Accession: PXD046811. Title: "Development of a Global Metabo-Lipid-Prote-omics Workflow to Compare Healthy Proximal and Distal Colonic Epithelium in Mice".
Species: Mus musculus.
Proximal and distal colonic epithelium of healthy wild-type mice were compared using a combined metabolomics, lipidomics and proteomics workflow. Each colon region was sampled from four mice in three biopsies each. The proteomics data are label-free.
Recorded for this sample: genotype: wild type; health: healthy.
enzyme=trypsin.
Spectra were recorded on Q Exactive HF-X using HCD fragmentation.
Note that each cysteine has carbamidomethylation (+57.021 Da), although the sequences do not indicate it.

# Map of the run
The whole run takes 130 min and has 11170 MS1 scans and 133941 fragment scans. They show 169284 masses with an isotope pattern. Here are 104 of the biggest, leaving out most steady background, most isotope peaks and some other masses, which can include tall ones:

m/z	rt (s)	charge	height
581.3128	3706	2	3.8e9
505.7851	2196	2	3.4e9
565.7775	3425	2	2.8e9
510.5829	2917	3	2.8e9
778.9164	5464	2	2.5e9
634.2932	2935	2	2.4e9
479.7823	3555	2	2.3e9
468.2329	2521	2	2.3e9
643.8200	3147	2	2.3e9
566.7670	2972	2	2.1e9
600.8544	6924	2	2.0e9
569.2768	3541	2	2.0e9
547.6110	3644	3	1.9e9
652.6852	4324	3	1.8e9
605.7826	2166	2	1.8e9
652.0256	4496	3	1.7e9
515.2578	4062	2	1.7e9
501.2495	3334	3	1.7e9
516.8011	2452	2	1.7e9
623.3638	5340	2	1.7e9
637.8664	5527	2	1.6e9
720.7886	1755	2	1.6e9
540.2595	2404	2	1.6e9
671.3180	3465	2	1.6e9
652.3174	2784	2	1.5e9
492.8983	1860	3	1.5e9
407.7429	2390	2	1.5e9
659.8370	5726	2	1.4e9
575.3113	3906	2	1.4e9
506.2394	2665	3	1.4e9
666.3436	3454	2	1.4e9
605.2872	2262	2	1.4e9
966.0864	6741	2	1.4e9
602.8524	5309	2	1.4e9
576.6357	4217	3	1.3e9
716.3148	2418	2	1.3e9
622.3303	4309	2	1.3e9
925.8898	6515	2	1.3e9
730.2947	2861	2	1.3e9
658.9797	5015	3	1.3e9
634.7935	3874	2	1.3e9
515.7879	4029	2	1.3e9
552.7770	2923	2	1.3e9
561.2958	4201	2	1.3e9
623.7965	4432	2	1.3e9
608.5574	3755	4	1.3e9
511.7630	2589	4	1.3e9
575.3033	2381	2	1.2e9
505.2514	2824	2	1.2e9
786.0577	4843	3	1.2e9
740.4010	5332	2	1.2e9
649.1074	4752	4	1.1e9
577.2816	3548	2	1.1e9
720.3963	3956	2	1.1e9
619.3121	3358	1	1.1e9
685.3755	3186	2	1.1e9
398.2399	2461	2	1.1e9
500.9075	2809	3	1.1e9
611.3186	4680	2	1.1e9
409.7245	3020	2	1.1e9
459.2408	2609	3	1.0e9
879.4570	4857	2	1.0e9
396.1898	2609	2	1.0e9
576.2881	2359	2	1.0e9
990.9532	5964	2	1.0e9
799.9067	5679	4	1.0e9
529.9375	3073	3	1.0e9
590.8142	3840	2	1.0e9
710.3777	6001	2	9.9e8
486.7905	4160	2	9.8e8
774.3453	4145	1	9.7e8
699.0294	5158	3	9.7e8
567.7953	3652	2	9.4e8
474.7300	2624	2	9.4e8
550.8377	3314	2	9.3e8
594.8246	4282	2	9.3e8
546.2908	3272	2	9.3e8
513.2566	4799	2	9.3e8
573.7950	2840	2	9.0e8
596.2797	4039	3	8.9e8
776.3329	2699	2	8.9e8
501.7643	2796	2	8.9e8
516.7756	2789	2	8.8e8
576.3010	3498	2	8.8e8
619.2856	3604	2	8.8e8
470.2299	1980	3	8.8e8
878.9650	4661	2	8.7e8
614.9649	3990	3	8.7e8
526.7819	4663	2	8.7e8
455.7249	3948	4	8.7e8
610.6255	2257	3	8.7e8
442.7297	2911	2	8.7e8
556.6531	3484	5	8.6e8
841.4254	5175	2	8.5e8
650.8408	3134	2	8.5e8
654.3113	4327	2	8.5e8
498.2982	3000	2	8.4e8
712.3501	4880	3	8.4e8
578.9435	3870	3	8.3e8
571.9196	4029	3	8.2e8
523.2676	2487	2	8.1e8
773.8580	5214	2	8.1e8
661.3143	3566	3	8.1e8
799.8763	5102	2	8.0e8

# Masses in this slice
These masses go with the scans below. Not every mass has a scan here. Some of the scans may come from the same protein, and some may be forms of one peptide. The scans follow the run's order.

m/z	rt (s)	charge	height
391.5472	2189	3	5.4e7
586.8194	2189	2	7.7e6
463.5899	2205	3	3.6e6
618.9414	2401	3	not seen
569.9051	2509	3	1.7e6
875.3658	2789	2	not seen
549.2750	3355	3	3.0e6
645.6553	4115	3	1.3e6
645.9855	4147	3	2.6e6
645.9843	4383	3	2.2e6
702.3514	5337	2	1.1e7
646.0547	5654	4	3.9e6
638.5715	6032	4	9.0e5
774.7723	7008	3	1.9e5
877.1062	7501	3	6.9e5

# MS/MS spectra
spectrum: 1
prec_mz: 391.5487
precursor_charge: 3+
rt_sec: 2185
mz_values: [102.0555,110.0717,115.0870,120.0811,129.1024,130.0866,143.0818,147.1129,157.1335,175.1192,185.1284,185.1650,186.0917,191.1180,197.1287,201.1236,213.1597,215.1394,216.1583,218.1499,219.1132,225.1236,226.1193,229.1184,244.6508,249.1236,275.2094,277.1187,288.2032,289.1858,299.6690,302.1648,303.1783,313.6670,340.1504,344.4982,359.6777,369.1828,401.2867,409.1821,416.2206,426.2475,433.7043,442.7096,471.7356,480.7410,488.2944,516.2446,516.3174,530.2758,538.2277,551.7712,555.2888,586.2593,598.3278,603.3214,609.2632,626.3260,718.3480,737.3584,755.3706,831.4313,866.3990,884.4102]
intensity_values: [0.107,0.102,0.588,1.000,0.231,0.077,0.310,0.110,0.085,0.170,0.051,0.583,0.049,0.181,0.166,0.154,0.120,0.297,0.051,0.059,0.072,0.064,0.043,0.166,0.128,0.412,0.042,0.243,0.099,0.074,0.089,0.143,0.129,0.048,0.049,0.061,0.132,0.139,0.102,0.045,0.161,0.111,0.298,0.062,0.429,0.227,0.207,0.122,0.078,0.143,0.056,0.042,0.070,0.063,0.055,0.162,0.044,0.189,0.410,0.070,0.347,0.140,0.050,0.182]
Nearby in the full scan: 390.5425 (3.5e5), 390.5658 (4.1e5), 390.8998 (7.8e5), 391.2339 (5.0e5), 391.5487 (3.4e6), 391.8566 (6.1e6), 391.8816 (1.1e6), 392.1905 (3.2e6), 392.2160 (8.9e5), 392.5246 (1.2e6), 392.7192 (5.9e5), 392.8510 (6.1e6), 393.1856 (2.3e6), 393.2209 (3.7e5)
Ion assignments: 175.12 y1+ | 303.18 y2+ | 488.29 y4+ | 244.65 y4++ | 603.32 y5+ | 302.16 y5++ | 718.35 y6+ | 359.68 y6++ | 831.43 y7+ | 416.22 y7++ | 480.74 y8++ | 530.28 y9++ | 213.16 b2+ | 471.74 y8-H2O++ | 185.17 a2+ | 102.06 immonium E
Plausible peptides: {"LVEIDN(deam)GKQR": "secure"}

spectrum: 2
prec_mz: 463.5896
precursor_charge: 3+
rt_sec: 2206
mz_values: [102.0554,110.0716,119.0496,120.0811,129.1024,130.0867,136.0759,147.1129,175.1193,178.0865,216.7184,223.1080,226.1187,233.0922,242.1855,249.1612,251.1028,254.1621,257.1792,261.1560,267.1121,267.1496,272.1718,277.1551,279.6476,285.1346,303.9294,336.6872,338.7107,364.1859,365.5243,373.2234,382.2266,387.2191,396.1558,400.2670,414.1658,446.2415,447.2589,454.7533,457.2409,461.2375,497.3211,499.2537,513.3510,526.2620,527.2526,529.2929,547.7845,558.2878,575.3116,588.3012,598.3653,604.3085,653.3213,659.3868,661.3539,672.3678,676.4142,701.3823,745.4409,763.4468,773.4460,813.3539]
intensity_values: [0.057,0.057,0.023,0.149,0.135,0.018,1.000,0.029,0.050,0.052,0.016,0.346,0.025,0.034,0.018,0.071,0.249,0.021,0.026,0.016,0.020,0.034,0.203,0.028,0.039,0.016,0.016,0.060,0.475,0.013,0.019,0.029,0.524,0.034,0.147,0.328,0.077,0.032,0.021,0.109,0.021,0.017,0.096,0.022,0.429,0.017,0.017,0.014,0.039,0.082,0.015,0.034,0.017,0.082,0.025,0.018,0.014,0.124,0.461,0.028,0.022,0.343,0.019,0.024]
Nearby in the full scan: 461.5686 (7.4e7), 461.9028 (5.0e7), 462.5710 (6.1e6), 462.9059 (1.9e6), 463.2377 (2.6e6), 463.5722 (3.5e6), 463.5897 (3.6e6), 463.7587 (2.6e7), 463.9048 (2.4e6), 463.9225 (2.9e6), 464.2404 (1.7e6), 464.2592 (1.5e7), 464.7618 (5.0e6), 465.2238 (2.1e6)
Ion assignments: 147.11 y1+ | 447.26 y4+ | 575.31 y5+ | 672.37 y6+ | 336.69 y6++ | 457.24 b4+ | 604.31 b5+ | 129.10 y1-H2O+ | 130.09 y1-NH3+ | 558.29 y5-NH3+ | 279.65 y5-NH3++ | 226.12 b2-NH3+ | 120.08 immonium F
Plausible peptides: {"NKDVFIPQDGKK": "probable"}

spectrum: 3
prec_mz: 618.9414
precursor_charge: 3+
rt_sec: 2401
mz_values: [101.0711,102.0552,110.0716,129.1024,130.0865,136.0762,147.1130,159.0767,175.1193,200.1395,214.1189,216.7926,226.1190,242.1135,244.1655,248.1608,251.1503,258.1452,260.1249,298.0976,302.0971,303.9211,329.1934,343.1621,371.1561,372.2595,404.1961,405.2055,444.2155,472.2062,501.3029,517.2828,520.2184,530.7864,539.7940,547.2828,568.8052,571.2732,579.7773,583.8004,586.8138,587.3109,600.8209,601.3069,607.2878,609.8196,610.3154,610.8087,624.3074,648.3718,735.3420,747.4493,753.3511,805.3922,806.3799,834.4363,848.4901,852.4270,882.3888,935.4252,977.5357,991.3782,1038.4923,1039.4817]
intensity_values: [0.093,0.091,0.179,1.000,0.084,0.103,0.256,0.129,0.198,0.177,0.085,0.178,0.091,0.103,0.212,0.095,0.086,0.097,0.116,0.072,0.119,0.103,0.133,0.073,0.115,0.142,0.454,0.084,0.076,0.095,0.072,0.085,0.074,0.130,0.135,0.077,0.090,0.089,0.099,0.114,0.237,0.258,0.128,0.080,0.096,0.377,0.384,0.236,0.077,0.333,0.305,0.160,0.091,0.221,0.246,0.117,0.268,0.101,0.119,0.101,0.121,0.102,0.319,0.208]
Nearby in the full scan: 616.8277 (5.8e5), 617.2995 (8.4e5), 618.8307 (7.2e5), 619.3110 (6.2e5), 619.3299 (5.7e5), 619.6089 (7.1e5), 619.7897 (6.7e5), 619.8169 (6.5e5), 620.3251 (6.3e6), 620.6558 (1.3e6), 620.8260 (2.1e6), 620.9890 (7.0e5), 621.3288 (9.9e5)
Ion assignments: 175.12 y1+ | 805.39 y6+ | 1039.48 y8+ | 444.22 b4+ | 226.12 b2-NH3+ | 101.07 immonium Q | 102.06 immonium E
Plausible peptides: {"NKSNEDQSM(ox)GNW(diox)QIR": "outside chance"}

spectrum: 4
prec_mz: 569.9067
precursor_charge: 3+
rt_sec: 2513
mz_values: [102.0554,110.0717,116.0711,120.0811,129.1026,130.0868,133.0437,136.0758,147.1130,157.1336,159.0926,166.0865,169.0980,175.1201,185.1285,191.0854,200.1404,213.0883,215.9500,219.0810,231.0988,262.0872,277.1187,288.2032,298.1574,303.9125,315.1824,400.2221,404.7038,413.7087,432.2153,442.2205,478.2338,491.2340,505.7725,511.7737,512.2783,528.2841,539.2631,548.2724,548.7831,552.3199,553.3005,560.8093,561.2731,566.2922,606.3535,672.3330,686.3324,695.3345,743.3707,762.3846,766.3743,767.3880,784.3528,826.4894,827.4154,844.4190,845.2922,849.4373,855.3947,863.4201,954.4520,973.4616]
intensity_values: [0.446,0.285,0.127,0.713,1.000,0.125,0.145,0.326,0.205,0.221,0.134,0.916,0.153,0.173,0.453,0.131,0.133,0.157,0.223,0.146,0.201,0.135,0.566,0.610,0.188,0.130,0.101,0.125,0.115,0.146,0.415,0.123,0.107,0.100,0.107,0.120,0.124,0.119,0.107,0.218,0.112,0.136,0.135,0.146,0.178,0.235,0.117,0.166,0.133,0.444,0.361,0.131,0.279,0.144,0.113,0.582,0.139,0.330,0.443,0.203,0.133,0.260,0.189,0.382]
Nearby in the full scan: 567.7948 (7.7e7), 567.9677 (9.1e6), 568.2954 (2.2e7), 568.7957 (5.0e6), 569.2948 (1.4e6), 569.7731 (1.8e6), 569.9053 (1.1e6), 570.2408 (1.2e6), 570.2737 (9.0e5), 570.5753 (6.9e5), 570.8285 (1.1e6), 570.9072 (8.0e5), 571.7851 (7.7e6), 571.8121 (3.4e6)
Ion assignments: 175.12 y1+ | 288.20 y2+ | 566.29 y4+ | 695.33 y5+ | 766.37 y6+ | 863.42 y7+ | 432.22 y7++ | 845.29 b9+ | 102.06 immonium E | 110.07 immonium H | 133.04 immonium C(cam) | 136.08 immonium Y
Plausible peptides: {"GSHCSGSGDPAEYN(deam)LR": "probable"}

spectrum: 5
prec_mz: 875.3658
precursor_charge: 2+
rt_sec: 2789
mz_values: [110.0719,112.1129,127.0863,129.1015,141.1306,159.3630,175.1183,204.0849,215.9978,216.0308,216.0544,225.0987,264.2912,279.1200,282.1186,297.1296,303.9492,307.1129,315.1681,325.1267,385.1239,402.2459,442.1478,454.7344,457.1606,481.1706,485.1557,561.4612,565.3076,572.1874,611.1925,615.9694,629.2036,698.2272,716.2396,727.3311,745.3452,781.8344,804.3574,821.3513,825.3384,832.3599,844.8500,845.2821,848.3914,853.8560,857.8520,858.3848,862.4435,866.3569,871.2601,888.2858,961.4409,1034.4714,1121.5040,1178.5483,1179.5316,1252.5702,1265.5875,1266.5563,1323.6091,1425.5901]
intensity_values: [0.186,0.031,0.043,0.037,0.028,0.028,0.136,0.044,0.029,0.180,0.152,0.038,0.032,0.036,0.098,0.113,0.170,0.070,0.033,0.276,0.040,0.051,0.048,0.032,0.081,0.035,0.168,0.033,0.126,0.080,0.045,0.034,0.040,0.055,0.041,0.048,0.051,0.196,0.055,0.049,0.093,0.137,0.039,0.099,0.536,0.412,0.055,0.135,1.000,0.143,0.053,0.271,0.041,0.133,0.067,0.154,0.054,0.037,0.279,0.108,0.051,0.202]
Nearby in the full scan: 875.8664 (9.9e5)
Ion assignments: 175.12 y1+ | 402.25 y3+ | 565.31 y4+ | 862.44 y7+ | 1034.47 y9+ | 1121.50 y10+ | 1178.55 y11+ | 1265.59 y12+ | 1425.59 y13+ | 781.83 y14++ | 825.34 y15++ | 325.13 b3+ | 485.16 b4+ | 572.19 b5+ | 629.20 b6+ | 716.24 b7+ | 888.29 b9+ | 307.11 b3-H2O+ | 611.19 b6-H2O+ | 698.23 b7-H2O+ | 297.13 a3+ | 457.16 a4+ | 866.36 prec-H2O++ | 225.10 int. SH | 442.15 int. HCSG | 110.07 immonium H
Plausible peptides: {"(carb)-GSHCSGSGDPAEYNLR": "probable"}

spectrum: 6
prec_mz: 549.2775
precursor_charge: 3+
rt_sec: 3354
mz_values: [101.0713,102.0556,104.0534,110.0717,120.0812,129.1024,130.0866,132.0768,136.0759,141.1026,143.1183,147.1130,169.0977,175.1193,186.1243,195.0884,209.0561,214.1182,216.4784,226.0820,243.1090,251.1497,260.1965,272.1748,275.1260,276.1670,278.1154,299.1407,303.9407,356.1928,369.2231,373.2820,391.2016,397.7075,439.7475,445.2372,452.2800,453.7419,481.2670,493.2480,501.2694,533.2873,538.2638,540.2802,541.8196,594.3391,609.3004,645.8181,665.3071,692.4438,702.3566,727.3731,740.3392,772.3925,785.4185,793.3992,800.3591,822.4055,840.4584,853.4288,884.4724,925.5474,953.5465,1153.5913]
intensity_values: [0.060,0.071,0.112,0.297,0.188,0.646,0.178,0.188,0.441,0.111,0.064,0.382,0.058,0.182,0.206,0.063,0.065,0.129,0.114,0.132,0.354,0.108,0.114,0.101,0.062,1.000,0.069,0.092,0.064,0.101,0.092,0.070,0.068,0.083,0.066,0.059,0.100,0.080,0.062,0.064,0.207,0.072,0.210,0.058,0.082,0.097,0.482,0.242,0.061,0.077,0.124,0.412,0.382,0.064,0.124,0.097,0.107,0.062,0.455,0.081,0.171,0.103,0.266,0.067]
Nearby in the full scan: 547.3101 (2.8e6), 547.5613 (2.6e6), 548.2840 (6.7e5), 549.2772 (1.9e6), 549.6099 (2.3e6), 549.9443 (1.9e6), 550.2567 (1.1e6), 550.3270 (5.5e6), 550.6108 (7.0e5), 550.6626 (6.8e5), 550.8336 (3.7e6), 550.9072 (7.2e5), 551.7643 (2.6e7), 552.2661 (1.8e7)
Ion assignments: 175.12 y1+ | 276.17 y2+ | 538.26 y4+ | 609.30 y5+ | 740.34 y6+ | 853.43 y7+ | 645.82 y11++ | 702.36 y12++ | 243.11 b2+ | 356.19 b3+ | 493.25 b4+ | 665.31 b6+ | 793.40 b7+ | 453.74 b8++ | 226.08 b2-NH3+ | 445.24 b8-NH3++ | 195.09 int. HG | 251.15 int. LH | 101.07 immonium Q | 104.05 immonium M | 110.07 immonium H | 120.08 immonium F
Plausible peptides: {"NQLHGDKLMAFDTR": "secure"}

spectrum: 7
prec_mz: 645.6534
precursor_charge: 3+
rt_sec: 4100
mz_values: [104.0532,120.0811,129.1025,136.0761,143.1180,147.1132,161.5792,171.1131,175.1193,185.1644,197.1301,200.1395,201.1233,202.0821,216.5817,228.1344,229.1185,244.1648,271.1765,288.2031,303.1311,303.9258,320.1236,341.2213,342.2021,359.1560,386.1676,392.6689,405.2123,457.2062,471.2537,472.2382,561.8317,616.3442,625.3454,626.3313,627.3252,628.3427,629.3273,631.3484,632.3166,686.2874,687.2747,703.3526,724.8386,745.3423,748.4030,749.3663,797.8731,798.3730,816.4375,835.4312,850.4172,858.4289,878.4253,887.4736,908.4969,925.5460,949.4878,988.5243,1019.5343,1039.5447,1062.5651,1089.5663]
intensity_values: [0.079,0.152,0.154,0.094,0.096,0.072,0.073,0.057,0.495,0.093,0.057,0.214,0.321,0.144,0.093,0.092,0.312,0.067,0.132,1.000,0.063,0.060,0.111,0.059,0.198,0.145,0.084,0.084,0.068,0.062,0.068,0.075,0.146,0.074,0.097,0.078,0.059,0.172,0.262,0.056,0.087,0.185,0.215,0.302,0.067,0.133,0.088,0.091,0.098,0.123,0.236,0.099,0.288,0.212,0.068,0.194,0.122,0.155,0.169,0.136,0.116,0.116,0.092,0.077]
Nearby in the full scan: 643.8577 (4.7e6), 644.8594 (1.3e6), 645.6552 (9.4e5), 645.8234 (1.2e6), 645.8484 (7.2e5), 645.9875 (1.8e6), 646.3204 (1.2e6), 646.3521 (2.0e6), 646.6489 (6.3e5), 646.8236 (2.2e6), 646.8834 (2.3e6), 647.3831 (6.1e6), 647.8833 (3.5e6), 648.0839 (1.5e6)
Ion assignments: 147.11 y1+ | 244.16 y2+ | 341.22 y3+ | 171.11 y3++ | 908.50 y7+ | 1039.54 y8+ | 625.35 y10++ | 686.29 b6+ | 797.87 b13++ | 129.10 y1-H2O+ | 471.25 y4-NH3+ | 616.34 y10-H2O++ | 878.43 b8-H2O+ | 104.05 immonium M | 120.08 immonium F | 136.08 immonium Y | 798.37 b13++ isotope
Plausible peptides: {"RQNGDDPLMTYRFPPK": "probable"}
Further peaks fit a co-eluting peptide: DILVTSEDGITK/2 at m/z 645.85, with 229.12 b2+ | 342.20 b3+ | 749.37 y7+ | 850.42 y8+ | 949.49 y9+ | 1062.57 y10+

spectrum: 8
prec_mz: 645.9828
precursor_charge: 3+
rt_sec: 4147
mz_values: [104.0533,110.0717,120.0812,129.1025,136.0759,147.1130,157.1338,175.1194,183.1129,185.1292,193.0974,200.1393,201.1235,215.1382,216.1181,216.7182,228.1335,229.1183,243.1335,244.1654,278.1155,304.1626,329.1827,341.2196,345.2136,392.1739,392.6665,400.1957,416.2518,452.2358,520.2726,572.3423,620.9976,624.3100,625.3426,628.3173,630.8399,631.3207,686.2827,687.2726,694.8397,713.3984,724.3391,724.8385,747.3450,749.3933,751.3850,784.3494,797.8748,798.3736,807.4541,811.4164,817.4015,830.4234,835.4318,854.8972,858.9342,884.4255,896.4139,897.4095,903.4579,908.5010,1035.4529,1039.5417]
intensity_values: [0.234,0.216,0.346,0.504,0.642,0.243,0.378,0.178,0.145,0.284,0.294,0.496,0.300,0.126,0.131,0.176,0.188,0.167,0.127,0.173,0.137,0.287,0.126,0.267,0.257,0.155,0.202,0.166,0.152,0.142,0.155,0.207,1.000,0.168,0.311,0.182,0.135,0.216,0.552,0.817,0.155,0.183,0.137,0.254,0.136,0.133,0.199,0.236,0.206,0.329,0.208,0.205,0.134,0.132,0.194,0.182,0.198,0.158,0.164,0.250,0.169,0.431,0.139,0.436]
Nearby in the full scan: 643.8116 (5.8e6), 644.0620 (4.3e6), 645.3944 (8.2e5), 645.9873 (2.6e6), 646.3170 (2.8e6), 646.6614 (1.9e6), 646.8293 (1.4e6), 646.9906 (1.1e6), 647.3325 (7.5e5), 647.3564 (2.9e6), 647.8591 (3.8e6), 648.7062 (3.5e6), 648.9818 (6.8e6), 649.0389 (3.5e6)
Against scan 7, the neutral mass is about 0.99 Da heavier. The peaks in common include scan 7's y1+, y2+, y3+, y7+, y8+ and y10++. Moved by the same mass, divided by the ion's charge: that scan's b6+ to 687.27, b13++ to 798.37.
Ion assignments: 147.11 y1+ | 244.17 y2+ | 341.22 y3+ | 807.45 y6+ | 908.50 y7+ | 1039.54 y8+ | 520.27 y8++ | 625.34 y10++ | 400.20 b3+ | 687.27 b6+ | 392.67 b7++ | 897.41 b8+ | 724.84 b12++ | 798.37 b13++ | 129.10 y1-H2O+ | 278.12 b5-NH3++ | 104.05 immonium M | 120.08 immonium F | 136.08 immonium Y
Plausible peptides: {"RQN(deam)GDDPLMTYRFPPK": "probable"}

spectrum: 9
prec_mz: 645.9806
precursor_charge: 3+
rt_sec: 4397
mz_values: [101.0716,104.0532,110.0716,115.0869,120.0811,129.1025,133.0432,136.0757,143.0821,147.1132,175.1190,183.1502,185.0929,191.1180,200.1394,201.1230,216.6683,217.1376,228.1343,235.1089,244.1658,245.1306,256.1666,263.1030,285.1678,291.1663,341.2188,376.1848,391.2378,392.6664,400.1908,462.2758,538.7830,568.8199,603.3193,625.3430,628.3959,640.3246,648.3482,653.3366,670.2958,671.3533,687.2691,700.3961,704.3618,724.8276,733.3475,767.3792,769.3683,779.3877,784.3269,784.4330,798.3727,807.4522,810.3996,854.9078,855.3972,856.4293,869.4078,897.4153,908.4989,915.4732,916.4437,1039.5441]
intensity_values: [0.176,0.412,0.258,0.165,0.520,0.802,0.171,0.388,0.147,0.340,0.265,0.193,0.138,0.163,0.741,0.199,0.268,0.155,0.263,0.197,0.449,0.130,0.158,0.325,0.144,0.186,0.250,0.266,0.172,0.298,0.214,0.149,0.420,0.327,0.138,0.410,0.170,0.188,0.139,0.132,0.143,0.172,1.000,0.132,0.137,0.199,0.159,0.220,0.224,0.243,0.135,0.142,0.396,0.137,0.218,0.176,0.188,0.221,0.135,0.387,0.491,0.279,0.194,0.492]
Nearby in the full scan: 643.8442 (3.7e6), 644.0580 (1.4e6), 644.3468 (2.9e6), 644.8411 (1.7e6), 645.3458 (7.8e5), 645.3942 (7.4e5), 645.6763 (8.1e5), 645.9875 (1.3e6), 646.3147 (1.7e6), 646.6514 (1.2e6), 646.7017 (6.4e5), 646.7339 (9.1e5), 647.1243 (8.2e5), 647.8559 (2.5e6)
The same precursor as scan 8, but 4 min later. Recurring here: scan 8's b13++, y1+, y2+, y3+, y6+, y7+, y8+ and y10++.
Ion assignments: 147.11 y1+ | 244.17 y2+ | 341.22 y3+ | 807.45 y6+ | 908.50 y7+ | 1039.54 y8+ | 625.34 y10++ | 285.17 b2+ | 400.19 b3+ | 687.27 b6+ | 784.33 b7+ | 392.67 b7++ | 897.42 b8+ | 724.83 b12++ | 798.37 b13++ | 129.10 y1-H2O+ | 869.41 a8+ | 101.07 immonium Q | 104.05 immonium M | 120.08 immonium F | 136.08 immonium Y
Plausible peptides: {"RQN(deam)GDDPLMTYRFPPK": "probable"}

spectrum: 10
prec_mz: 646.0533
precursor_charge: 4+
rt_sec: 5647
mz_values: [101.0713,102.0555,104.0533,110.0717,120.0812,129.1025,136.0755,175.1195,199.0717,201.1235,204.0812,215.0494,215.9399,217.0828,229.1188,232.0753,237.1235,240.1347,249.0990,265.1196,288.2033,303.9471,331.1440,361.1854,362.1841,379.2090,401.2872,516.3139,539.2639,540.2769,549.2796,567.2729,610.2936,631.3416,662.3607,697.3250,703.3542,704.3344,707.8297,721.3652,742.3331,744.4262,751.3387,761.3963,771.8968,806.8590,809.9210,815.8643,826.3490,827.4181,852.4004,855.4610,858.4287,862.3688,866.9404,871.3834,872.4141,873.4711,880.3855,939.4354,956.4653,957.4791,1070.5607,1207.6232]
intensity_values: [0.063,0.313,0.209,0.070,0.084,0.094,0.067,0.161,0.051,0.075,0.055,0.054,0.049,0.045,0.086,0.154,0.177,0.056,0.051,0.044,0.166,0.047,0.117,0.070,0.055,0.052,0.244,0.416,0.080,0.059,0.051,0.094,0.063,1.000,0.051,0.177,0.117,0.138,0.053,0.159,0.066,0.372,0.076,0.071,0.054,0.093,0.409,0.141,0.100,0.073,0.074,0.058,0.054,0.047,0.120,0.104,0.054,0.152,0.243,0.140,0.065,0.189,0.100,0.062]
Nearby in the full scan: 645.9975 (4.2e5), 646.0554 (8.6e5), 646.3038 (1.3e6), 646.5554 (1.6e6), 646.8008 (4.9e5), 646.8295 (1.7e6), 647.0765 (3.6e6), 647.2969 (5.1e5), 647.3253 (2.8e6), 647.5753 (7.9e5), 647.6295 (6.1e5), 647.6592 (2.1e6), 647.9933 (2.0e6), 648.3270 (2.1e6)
Ion assignments: no assignments
Plausible peptides: no confident match
A peptide near this m/z would explain some peaks: QHILNDMNPSNLHLFISAYNSR/4 at m/z 646.82, with 175.12 y1+ | 379.21 b3+ | 610.29 y5+ | 697.33 y6+ | 721.37 b6+ | 852.40 b7+ | 957.48 y8+ | 1070.56 y9+ | 1207.62 y10+

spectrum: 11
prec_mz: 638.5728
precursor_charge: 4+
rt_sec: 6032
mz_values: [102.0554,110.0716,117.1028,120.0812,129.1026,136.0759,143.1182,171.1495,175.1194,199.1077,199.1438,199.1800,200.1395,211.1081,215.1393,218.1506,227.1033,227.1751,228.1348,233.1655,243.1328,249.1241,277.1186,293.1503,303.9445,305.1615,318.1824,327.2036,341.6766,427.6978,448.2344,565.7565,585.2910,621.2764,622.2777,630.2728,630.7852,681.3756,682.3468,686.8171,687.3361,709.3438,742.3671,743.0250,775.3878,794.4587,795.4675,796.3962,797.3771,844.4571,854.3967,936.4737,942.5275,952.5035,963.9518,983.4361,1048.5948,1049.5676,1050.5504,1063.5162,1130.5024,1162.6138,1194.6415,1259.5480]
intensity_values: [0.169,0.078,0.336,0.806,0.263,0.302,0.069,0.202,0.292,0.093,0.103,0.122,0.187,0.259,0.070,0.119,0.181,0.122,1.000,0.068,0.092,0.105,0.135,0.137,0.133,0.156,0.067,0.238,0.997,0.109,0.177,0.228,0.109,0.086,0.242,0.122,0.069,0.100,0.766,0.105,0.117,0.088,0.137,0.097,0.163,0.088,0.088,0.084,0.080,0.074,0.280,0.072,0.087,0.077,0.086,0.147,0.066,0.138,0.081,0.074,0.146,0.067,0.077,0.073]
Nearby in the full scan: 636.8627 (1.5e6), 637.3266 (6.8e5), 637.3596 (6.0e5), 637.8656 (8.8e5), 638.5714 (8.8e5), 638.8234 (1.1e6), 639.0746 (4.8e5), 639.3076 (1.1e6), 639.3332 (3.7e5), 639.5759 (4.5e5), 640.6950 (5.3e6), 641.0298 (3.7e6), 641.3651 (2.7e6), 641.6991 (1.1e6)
Ion assignments: 175.12 y1+ | 448.23 y3+ | 585.29 y4+ | 293.15 y4++ | 682.35 y5+ | 341.68 y5++ | 797.38 y6+ | 854.40 y7+ | 427.70 y7++ | 983.44 y8+ | 1130.50 y9+ | 565.76 y9++ | 1259.55 y10+ | 630.27 y10++ | 686.82 y11++ | 1063.52 y17++ | 709.34 y17+++ | 742.37 y18+++ | 775.39 y19+++ | 228.13 b2+ | 327.20 b3+ | 621.28 y10-H2O++ | 211.11 b2-NH3+ | 1162.61 b10-NH3+ | 200.14 a2+ | 171.15 int. VV-CO | 199.14 int. VV | 215.14 int. LE-CO | 243.13 int. LE | 249.12 int. EF-CO | 277.12 int. EF | 102.06 immonium E | 110.07 immonium H | 120.08 immonium F | 136.08 immonium Y
Plausible peptides: {"VQVVSIKDYFLEFEGDPHCLR": "secure"}

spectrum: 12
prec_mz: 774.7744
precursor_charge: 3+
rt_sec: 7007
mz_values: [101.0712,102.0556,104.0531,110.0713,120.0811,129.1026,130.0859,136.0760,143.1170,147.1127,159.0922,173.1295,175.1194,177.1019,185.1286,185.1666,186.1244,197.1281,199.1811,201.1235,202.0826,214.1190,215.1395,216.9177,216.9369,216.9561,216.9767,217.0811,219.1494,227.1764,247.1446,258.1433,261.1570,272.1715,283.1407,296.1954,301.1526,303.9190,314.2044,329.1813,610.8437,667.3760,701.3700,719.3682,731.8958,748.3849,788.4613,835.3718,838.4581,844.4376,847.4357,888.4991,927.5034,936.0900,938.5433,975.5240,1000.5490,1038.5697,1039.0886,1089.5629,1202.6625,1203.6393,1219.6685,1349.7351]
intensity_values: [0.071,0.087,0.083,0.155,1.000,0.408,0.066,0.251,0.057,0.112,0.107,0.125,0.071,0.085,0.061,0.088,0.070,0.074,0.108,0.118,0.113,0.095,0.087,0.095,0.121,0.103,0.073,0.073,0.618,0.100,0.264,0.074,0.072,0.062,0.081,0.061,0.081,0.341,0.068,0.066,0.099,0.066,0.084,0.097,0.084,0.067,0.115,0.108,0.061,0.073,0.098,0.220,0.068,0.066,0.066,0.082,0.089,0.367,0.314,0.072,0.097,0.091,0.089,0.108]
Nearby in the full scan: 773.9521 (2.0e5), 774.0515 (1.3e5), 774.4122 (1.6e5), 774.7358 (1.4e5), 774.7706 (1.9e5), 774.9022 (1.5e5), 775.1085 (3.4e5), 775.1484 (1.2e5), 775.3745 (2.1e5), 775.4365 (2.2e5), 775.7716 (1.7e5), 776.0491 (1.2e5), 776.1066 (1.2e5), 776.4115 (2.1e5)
Ion assignments: 147.11 y1+ | 847.44 y7+ | 975.52 y8+ | 1089.56 y9+ | 1202.66 y10+ | 1349.74 y11+ | 788.46 y13++ | 888.50 y15++ | 1038.57 y18++ | 247.14 b2+ | 129.10 y1-H2O+ | 130.09 y1-NH3+ | 258.14 y2-H2O+ | 219.15 a2+ | 296.20 int. SII-H2O | 314.20 int. SII | 102.06 immonium E | 120.08 immonium F
Plausible peptides: {"VFSNVSIILFLNKTDLLEEK": "probable"}

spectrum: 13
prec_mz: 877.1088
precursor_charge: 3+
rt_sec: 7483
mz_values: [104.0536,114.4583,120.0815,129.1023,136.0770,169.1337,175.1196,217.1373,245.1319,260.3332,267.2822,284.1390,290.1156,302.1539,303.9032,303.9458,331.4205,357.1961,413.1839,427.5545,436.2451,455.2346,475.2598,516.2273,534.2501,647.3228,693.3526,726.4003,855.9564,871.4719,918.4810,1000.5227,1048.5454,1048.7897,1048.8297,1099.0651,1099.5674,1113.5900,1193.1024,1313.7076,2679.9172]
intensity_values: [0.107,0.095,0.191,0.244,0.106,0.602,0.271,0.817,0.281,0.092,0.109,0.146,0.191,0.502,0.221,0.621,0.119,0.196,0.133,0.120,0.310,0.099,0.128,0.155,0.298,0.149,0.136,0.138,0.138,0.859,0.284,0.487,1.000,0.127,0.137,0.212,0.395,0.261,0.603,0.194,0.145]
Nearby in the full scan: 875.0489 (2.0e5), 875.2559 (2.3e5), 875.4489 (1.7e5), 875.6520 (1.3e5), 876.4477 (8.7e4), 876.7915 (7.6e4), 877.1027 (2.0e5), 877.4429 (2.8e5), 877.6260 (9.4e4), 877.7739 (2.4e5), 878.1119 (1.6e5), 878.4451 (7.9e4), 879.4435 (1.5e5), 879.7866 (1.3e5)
Ion assignments: 175.12 y1+ | 475.26 y4+ | 871.47 y7+ | 436.25 y7++ | 1000.52 y8+ | 1113.59 y9+ | 1313.71 y11+ | 1048.55 y17++ | 1099.07 y18++ | 1193.10 y20++ | 245.13 b2+ | 302.15 b3+ | 534.25 b5+ | 284.14 b3-H2O+ | 516.23 b5-H2O+ | 217.14 a2+ | 290.12 int. GMT | 413.18 int. PWE | 104.05 immonium M | 1099.57 y18++ isotope
Plausible peptides: {"LMGMTPWEQELSLLEPWIGKDR": "probable"}

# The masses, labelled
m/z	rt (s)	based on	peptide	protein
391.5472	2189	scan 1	LVEIDN(deam)GKQR	Lmna
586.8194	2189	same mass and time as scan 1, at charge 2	LVEIDN(deam)GKQR	Lmna
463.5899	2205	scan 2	NKDVFIPQDGKK	Cars1
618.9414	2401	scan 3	NKSNEDQSM(ox)GNW(diox)QIR (only a guess)	Lmna, if the peptide is right
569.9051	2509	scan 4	GSHCSGSGDPAEYN(deam)LR	Lmna
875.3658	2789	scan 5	(carb)-GSHCSGSGDPAEYNLR	Lmna
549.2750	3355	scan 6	NQLHGDKLMAFDTR	Gna13
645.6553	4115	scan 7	RQNGDDPLMTYRFPPK	Lmna
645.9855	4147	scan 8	RQN(deam)GDDPLMTYRFPPK	Lmna
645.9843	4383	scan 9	RQN(deam)GDDPLMTYRFPPK	Lmna
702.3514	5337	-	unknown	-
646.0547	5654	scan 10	unknown	-
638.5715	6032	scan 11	VQVVSIKDYFLEFEGDPHCLR	Gna13
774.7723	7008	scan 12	VFSNVSIILFLNKTDLLEEK	Gna13
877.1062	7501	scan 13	LMGMTPWEQELSLLEPWIGKDR	Arhgef1

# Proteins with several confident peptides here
- Scans 1, 4, 5, 7, 8 and 9: 3 peptides of Prelamin-A/C (Lmna, P48678). These scans cover residues 226-235, 471-486 and 569-584 of its 665 residues. Scan 3 may belong here too.
- Scans 6, 11 and 12: 3 peptides of Guanine nucleotide-binding protein subunit alpha-13 (Gna13, P27601). These scans cover residues 115-128 and 280-320 of its 377 residues.